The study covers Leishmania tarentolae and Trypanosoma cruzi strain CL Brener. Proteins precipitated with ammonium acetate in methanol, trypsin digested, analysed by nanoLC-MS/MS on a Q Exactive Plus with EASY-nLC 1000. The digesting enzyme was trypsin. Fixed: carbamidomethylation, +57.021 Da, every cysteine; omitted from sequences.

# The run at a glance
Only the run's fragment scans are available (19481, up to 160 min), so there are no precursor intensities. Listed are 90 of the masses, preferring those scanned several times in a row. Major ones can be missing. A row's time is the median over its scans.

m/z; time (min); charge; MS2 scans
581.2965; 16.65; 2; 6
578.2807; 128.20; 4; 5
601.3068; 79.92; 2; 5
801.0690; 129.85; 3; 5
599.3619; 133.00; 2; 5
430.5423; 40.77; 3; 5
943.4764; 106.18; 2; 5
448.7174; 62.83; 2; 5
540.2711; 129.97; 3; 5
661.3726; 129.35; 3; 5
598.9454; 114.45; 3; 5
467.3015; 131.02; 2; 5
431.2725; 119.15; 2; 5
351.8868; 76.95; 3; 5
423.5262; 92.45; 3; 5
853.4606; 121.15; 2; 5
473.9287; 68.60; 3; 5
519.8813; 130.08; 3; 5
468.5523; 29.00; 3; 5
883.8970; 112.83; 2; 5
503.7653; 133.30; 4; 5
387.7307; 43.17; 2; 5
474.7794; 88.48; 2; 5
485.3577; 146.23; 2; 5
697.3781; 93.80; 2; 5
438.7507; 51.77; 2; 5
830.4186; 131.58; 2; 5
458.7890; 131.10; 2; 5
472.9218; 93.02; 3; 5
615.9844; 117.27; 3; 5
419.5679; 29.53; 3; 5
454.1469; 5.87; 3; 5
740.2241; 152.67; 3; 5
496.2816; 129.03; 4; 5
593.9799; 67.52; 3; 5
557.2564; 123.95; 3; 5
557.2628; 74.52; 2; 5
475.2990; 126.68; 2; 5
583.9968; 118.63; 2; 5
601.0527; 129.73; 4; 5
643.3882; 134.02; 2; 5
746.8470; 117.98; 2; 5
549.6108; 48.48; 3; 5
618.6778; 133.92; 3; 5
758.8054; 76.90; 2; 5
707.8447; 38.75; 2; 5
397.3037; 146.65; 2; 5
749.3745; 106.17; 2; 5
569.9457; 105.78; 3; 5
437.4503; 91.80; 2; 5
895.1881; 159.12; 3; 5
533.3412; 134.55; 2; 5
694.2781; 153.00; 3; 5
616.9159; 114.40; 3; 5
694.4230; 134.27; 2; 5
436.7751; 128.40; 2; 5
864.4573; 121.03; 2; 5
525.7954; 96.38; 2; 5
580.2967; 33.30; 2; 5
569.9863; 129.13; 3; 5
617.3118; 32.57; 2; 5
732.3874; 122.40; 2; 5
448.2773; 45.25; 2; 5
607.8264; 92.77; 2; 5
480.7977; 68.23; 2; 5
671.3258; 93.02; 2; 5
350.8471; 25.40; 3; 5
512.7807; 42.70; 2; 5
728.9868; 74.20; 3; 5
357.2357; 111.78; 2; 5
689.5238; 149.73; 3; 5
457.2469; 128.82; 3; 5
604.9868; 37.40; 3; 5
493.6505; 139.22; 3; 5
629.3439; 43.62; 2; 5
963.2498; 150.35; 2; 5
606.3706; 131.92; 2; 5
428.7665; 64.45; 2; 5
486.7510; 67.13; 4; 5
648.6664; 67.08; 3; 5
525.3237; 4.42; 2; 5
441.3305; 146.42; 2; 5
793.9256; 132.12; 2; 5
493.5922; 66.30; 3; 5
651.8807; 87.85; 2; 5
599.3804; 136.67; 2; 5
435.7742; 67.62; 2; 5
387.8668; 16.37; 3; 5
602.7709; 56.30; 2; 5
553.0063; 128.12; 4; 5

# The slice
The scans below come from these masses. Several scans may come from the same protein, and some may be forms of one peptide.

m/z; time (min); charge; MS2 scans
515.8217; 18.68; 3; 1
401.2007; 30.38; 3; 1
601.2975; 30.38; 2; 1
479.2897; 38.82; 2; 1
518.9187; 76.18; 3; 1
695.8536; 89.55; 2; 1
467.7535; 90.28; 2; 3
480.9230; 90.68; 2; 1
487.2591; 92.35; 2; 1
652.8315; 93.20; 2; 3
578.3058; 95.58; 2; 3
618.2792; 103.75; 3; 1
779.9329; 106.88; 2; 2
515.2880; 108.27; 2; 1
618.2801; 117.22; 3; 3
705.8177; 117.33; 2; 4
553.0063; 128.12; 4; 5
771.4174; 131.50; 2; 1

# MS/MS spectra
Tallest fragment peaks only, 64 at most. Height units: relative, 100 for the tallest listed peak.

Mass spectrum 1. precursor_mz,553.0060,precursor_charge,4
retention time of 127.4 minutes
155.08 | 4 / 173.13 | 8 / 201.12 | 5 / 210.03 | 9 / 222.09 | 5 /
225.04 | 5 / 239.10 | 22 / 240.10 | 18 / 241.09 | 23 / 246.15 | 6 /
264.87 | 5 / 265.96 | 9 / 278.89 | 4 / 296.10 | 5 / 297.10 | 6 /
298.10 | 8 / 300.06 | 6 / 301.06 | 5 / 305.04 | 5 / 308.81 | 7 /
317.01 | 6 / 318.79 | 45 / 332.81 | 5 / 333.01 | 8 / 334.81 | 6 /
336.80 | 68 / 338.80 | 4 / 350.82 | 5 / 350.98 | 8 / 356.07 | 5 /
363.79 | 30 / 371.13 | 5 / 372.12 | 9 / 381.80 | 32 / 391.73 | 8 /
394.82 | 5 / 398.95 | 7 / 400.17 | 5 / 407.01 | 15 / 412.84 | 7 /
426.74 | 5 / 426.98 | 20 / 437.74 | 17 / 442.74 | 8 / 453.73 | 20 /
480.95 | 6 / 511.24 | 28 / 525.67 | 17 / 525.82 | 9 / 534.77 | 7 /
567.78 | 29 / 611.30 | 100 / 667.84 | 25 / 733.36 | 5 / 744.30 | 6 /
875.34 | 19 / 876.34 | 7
Peaks accounted for: b2 155.08; y2 246.15; b3-H2O 297.10; y8 2+ 511.24; y9 2+ 567.78; y10 2+ 611.30; y11 2+ 667.84; y12 2+ 733.36; b7 744.30; b8 875.34
Match: GPCKEGDMLSLMETEREAR
Confidence: 0.90

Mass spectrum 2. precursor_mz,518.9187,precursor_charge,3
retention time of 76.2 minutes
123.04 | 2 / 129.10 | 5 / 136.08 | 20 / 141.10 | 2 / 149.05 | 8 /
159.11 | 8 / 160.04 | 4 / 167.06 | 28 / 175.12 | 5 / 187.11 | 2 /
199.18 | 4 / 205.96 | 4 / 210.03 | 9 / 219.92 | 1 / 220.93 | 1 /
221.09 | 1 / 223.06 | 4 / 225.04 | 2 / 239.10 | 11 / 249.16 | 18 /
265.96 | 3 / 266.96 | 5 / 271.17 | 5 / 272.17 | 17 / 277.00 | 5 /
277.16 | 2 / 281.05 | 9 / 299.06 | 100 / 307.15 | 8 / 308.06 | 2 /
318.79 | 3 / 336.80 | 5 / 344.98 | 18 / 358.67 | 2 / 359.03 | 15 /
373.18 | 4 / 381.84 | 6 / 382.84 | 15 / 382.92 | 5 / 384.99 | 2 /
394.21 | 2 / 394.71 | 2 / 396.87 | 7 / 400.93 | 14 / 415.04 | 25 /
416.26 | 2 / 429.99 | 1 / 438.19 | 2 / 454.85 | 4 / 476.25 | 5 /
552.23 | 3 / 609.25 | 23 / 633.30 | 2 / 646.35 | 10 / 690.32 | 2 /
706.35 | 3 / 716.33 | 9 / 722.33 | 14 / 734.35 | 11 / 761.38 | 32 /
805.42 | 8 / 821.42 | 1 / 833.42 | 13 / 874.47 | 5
Peaks accounted for: y1-H2O 129.10; imm. Y 136.08; y2 307.15; b6-H2O 2+ 358.67; b3 373.18; y3 438.19; y4 552.23; y5 609.25; b5 633.30; a6 706.35; b6-H2O 716.33; y6 722.33; b6 734.35; a7 805.42; b7 833.42
Match: SERPYTVLGNMCK
Confidence: 0.99

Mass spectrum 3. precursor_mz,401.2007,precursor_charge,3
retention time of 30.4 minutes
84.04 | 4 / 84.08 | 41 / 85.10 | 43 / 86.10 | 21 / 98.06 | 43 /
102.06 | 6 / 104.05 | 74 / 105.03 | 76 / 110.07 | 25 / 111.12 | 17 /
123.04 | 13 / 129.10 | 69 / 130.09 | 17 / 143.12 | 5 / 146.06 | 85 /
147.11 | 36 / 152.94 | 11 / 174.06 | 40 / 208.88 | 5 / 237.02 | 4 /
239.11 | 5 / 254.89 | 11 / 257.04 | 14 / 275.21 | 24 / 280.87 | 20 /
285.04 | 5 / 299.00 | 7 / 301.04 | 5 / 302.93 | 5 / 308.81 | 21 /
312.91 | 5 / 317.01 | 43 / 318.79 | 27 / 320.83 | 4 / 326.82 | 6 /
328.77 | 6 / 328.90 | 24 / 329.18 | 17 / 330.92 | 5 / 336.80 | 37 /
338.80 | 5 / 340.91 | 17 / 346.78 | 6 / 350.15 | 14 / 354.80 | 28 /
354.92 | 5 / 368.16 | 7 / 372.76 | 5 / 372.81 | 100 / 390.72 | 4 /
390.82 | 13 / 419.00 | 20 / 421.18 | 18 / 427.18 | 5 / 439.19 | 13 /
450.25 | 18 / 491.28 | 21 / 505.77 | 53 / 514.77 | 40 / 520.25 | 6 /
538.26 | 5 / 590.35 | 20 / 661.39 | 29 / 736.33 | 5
Peaks accounted for: imm. E-H2O 84.04; imm. K-NH3 84.08; imm. E 102.06; imm. M 104.05; imm. H 110.07; y1-H2O 129.10; y1-NH3 130.09; a1 146.06; y1 147.11; b1 174.06; y2 275.21; ETH-H2O internal 350.15; ETH internal 368.16; y7-H2O 2+ 390.72; ETHA internal 439.19; y8 2+ 450.25; y4 491.28; y9-H2O 2+ 505.77; y9 2+ 514.77; y5 590.35; y6 661.39
Match: (+42.01)-METHAVSEKK
Confidence: 0.99

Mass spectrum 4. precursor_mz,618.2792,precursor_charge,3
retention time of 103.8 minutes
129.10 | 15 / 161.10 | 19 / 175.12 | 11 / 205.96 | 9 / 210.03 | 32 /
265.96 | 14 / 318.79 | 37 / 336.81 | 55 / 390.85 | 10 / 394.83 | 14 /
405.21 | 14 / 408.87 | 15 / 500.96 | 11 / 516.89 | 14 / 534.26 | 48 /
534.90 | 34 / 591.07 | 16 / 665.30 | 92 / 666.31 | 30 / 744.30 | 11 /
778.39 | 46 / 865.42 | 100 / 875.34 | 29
Peaks accounted for: y1 175.12; y3 405.21; y4 534.26; y5 665.30; b7 744.30; y6 778.39; y7 865.42; b8 875.34
Match: GPCKEGDMLSLMETER
Confidence: 0.99

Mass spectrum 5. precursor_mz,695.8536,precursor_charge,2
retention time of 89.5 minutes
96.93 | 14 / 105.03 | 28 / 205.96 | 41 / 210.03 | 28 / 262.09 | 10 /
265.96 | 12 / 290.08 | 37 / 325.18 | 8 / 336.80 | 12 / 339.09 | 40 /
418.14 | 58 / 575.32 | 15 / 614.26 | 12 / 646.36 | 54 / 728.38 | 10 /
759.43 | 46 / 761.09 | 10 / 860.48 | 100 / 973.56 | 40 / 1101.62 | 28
Peaks accounted for: a2 262.09; b2 290.08; b3 418.14; y5 575.32; b5-H2O 614.26; y6 646.36; y7 759.43; y8 860.48; y9 973.56; y10 1101.62
Match: CEQLTIAGTEIR
Confidence: 0.99

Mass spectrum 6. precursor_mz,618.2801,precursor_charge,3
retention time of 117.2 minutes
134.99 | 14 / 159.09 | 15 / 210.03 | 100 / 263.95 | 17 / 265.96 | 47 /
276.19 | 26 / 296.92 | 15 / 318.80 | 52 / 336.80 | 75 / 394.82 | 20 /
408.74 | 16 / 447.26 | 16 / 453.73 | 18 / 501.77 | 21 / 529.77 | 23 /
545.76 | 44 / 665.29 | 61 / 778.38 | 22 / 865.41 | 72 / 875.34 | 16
The same precursor as scan 4, but 13 min later. The peaks in common include scan 4's b8, y5, y6 and y7.
Peaks accounted for: y5 665.29; y6 778.38; y7 865.41; b8 875.34
Match: GPCKEGDMLSLMETER
Confidence: 0.90

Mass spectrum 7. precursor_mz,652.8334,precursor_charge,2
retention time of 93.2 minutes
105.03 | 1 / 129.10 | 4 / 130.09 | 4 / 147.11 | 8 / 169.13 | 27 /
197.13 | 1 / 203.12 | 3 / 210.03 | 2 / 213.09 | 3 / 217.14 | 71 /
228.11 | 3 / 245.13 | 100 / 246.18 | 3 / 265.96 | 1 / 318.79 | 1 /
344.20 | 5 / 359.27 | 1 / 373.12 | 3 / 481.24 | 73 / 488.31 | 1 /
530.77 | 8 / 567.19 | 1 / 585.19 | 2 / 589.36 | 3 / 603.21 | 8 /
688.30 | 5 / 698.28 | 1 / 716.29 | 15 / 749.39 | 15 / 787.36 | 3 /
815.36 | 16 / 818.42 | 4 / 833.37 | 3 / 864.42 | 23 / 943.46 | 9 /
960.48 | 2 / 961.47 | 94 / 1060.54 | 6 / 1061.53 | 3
Peaks accounted for: none
Match: unknown

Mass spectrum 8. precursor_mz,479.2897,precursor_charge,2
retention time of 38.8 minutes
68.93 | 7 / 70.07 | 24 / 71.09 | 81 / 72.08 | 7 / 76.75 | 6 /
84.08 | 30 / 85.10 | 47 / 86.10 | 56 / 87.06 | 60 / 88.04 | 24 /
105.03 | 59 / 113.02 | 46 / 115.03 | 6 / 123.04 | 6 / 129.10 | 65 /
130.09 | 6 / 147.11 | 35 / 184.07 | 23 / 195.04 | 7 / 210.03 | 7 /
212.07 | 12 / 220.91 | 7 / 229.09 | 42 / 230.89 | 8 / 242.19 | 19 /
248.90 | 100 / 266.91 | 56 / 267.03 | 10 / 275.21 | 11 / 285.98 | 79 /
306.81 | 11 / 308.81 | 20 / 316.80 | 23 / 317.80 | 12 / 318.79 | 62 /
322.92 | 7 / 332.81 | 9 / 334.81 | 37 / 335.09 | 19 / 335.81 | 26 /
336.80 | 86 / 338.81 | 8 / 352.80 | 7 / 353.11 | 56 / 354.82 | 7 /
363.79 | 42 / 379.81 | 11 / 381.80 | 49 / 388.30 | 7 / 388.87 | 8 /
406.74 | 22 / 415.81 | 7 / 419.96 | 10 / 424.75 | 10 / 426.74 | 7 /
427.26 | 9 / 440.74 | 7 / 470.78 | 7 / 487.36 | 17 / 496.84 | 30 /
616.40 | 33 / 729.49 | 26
Peaks accounted for: imm. V 72.08; imm. K-NH3 84.08; imm. L/I 86.10; a1 87.06; y1-H2O 129.10; y1-NH3 130.09; y1 147.11; b2-NH3 212.07; b2 229.09; y2 275.21; y3 388.30; precursor-NH3 2+ 470.78; y4 487.36; y5 616.40; y6 729.49
Match: NNLEVLKK
Confidence: 0.99

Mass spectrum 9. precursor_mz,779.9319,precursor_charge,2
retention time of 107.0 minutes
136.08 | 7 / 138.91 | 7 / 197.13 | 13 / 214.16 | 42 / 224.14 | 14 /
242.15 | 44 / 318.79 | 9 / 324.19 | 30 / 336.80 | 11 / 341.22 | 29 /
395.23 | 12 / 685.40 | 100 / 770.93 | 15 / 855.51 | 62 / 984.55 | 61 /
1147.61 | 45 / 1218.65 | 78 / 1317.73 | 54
Peaks accounted for: imm. Y 136.08; a2 214.16; b2-H2O 224.14; b2 242.15; b3-NH3 324.19; b3 341.22; b4-NH3 395.23; y6 685.40; precursor-H2O 2+ 770.93; y8 855.51; y9 984.55; y10 1147.61; y11 1218.65; y12 1317.73
Match: QLVAYEGIPTNVVR
Confidence: 0.90

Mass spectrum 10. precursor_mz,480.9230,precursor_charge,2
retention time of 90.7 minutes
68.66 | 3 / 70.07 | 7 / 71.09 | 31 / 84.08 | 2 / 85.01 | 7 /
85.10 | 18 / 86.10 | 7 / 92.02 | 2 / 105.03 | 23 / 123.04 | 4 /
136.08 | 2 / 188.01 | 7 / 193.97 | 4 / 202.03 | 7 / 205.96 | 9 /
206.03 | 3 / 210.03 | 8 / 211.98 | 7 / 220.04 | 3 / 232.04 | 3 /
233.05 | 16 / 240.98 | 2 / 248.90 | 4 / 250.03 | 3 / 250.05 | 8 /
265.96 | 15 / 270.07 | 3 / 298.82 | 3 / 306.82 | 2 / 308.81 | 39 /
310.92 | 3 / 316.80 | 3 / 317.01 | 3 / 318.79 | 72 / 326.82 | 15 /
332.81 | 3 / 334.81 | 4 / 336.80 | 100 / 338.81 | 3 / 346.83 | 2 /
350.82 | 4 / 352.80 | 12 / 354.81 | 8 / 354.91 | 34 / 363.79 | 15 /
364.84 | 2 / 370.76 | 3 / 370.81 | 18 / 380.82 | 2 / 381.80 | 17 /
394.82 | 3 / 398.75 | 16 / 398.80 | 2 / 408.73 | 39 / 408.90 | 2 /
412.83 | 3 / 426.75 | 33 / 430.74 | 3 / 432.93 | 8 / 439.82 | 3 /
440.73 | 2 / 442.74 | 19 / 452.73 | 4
Peaks accounted for: none
Match: no confident match

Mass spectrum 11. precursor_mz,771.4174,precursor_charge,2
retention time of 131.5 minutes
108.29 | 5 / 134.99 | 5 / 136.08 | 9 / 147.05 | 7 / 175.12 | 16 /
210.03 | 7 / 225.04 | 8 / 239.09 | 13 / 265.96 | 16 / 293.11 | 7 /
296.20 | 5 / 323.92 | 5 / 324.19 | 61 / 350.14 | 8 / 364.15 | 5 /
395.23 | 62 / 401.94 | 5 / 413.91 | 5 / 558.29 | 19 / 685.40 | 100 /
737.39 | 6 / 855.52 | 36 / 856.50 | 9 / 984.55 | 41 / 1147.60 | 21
Against scan 9, the neutral mass is about 17.03 Da lighter. The peaks in common include that scan's y6, y8, y9 and y10. Shifted by that mass: that scan's b3 to 324.19.
Peaks accounted for: imm. Y 136.08; y1 175.12; YE internal 293.11; a3 296.20; b3 324.19; YEG internal 350.14; AYE internal 364.15; b4 395.23; b5 558.29; y6 685.40; y8 855.52; y9 984.55; y10 1147.60
Match: (-17.03)-QLVAYEGIPTNVVR
Confidence: 0.90

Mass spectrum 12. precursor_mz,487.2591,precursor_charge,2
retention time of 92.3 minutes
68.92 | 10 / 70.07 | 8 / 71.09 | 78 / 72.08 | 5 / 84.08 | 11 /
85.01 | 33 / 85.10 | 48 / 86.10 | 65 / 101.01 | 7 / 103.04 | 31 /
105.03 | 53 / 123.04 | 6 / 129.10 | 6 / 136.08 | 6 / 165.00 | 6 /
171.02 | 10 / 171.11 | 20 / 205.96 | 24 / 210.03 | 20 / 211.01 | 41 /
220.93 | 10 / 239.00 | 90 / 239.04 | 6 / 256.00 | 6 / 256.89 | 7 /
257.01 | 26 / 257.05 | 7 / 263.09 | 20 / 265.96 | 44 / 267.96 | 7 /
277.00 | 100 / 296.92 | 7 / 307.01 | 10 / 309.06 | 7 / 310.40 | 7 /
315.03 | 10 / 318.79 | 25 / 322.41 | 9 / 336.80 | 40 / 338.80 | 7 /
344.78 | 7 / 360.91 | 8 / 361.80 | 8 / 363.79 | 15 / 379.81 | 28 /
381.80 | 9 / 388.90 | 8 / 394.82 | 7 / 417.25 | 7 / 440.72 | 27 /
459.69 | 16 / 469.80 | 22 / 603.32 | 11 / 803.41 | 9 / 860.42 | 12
Peaks accounted for: imm. L/I 86.10; b2 171.11; y3 417.25; y4 603.32; y6 803.41; y7 860.42
Match: LGAEWLER
Confidence: 0.90

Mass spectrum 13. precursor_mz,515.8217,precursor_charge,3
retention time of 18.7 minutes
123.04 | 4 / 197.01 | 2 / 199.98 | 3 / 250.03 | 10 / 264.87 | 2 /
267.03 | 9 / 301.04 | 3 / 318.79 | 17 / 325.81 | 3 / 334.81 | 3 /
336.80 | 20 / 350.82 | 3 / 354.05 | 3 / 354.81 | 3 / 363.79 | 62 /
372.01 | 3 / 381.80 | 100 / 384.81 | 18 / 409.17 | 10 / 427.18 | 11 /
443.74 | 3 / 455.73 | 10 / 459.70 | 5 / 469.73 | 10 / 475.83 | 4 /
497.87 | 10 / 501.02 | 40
Peaks accounted for: none
Match: unassigned

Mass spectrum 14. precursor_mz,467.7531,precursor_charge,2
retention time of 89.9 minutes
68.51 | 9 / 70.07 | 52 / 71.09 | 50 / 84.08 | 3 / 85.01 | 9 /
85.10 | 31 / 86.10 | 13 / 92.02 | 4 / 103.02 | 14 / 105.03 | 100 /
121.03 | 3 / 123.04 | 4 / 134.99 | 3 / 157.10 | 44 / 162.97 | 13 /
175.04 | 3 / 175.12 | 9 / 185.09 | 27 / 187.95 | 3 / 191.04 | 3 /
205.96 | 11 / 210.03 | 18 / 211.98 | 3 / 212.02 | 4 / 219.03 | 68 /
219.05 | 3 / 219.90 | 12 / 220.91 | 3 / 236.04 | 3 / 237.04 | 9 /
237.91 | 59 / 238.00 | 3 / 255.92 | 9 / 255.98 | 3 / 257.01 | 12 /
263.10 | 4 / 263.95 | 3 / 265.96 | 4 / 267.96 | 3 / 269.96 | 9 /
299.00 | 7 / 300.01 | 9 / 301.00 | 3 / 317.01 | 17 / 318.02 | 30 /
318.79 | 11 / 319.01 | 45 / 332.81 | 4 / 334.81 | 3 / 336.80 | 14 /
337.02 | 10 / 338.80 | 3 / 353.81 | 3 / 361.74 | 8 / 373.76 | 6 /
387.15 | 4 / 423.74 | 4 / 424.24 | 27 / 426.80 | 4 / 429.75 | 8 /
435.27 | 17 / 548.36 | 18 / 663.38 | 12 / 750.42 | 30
Peaks accounted for: imm. P 70.07; imm. L/I 86.10; a2 157.10; y1 175.12; b2 185.09; b4 387.15; y7 2+ 424.24; y3 435.27; y4 548.36; y5 663.38; y6 750.42
Match: SPSDIFLR
Confidence: 0.99

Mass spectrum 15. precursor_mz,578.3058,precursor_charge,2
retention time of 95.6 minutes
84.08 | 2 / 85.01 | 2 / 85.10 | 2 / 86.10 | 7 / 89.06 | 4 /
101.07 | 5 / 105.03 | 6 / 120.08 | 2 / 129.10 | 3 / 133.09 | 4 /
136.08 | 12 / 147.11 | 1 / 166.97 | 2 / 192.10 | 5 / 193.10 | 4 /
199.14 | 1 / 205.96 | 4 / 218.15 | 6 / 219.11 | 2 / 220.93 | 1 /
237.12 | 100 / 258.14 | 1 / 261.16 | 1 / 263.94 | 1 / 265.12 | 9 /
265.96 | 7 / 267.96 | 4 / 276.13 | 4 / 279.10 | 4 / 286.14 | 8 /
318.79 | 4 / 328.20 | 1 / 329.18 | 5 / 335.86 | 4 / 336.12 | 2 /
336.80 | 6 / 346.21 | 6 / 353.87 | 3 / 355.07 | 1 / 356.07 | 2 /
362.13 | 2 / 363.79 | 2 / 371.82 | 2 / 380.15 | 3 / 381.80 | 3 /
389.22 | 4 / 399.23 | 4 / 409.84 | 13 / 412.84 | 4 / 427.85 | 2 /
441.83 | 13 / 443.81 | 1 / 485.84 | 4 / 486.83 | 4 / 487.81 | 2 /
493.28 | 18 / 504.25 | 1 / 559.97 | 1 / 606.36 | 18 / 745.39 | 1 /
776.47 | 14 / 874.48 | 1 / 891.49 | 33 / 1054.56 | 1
Peaks accounted for: imm. K-NH3 84.08; imm. L/I 86.10; imm. Q 101.07; imm. F 120.08; y1-H2O 129.10; imm. Y 136.08; y1 147.11; y2 218.15; a2 237.12; IF internal 261.16; b2 265.12; FQ internal 276.13; YD internal 279.10; DGI internal 286.14; y3-H2O 328.20; y3-NH3 329.18; YDG internal 336.12; y3 346.21; b3-H2O 362.13; b3 380.15; IFQ internal 389.22; DGII internal 399.23; y4 493.28; y5 606.36; y7 776.47; y8 891.49; y9 1054.56
Match: TYDGIIFQAK
Confidence: 0.99

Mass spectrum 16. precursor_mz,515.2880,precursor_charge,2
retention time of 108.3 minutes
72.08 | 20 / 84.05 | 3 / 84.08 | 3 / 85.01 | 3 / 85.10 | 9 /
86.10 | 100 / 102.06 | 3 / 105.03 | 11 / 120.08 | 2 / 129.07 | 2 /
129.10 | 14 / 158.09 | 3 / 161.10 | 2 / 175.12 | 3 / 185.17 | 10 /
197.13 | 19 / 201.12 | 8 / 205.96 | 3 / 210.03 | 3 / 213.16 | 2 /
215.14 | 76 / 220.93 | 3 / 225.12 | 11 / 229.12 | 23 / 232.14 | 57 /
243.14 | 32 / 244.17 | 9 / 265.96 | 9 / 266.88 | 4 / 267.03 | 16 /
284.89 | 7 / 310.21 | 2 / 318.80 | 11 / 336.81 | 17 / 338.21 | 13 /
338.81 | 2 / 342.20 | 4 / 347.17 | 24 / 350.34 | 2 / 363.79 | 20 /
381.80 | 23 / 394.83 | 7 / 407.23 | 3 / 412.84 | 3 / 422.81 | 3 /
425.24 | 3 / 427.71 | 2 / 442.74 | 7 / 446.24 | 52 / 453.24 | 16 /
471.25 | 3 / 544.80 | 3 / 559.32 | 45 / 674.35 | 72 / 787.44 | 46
Peaks accounted for: none
Match: unidentified
Several fragments fit a peptide of similar m/z: ELLDIVDGR/2 at m/z 515.28, with y1 175.12; y2 232.14; b2 243.14; y3 347.17; y4 446.24; y5 559.32; y6 674.35; y7 787.44

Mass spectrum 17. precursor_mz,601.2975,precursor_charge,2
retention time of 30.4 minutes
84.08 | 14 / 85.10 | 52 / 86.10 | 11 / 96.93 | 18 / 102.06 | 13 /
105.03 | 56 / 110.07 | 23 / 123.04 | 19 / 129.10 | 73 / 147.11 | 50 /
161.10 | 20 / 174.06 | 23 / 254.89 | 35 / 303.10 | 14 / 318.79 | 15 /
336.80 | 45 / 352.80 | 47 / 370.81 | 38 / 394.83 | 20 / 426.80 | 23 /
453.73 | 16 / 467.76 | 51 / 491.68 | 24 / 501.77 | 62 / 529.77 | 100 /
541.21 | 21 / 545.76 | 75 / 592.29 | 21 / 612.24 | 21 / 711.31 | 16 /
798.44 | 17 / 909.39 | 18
Peaks accounted for: imm. K-NH3 84.08; imm. E 102.06; imm. H 110.07; y1-H2O 129.10; y1 147.11; b1 174.06; b2 303.10; b4 541.21; precursor-H2O 2+ 592.29; b5 612.24; b6 711.31; y7 798.44; b8-H2O 909.39
Match: (+42.01)-METHAVSEKK
Confidence: 0.99

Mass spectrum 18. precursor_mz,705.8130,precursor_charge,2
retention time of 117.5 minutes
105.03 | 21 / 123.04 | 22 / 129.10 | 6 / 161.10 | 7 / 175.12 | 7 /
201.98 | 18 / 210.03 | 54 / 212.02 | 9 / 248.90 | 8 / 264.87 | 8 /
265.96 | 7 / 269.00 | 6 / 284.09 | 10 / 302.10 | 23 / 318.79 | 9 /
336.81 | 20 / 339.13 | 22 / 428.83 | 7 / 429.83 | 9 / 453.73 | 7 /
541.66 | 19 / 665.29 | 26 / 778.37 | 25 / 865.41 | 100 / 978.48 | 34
Compared with scan 4, this peptide measures about 442.20 Da lighter. Shared peaks include scan 4's y1, y5, y6 and y7. Moved by the same mass: that scan's b7 to 302.10 (b3 here).
Peaks accounted for: y1 175.12; b3-H2O 284.09; b3 302.10; y5 665.29; y6 778.37; y7 865.41; y8 978.48
Match: EGDMLSLMETER
Confidence: 0.99

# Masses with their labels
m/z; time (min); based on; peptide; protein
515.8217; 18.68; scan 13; unassigned; -
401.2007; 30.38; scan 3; (+42.01)-METHAVSEKK; Large ribosomal subunit protein uL5 (Q4CNF4)
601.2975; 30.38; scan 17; (+42.01)-METHAVSEKK; Large ribosomal subunit protein uL5 (Q4CNF4)
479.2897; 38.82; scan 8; NNLEVLKK; 60S ribosomal protein L13a, putative (Q4CVX1)
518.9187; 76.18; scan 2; SERPYTVLGNMCK; 60S ribosomal protein L13a, putative (Q4CVX1)
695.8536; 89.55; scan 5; CEQLTIAGTEIR; 60S ribosomal protein L13a, putative (Q4CVX1)
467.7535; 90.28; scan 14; SPSDIFLR; 60S ribosomal protein L13a, putative (Q4CVX1)
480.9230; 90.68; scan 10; unassigned; -
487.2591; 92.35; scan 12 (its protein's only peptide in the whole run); LGAEWLER; DNA photolyase, putative (Q4E3Z7) (rests on one peptide)
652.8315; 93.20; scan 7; unassigned; -
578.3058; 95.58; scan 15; TYDGIIFQAK; Large ribosomal subunit protein uL5 (Q4CNF4)
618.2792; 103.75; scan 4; GPCKEGDMLSLMETER; 40S ribosomal protein S33, putative (Q4CXV7)
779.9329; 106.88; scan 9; QLVAYEGIPTNVVR; 60S ribosomal protein L13a, putative (Q4CVX1)
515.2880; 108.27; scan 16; unassigned; -
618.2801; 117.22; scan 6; GPCKEGDMLSLMETER; 40S ribosomal protein S33, putative (Q4CXV7)
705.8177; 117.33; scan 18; EGDMLSLMETER; 40S ribosomal protein S33, putative (Q4CXV7)
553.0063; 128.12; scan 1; GPCKEGDMLSLMETEREAR; 40S ribosomal protein S33, putative (Q4CXV7)
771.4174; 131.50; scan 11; (-17.03)-QLVAYEGIPTNVVR; 60S ribosomal protein L13a, putative (Q4CVX1)

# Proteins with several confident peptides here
- Scans 1, 4, 6 and 18: 3 peptides of 40S ribosomal protein S33, putative (Tc00.1047053506413.20, Q4CXV7, Trypanosoma cruzi). These scans cover residues 98-116 of its 119 residues.
- Scans 2, 5, 8, 9, 11 and 14: 5 peptides of 60S ribosomal protein L13a, putative (Tc00.1047053507673.20, Q4CVX1, Trypanosoma cruzi). These scans cover residues 116-127, 153-160, 179-192, 210-222 and 271-278 of its 282 residues.
- Scans 3, 15 and 17: 2 peptides of Large ribosomal subunit protein uL5 (Tc00.1047053508197.10, Q4CNF4, Trypanosoma cruzi). These scans cover residues 1-10 and 172-181 of its 192 residues.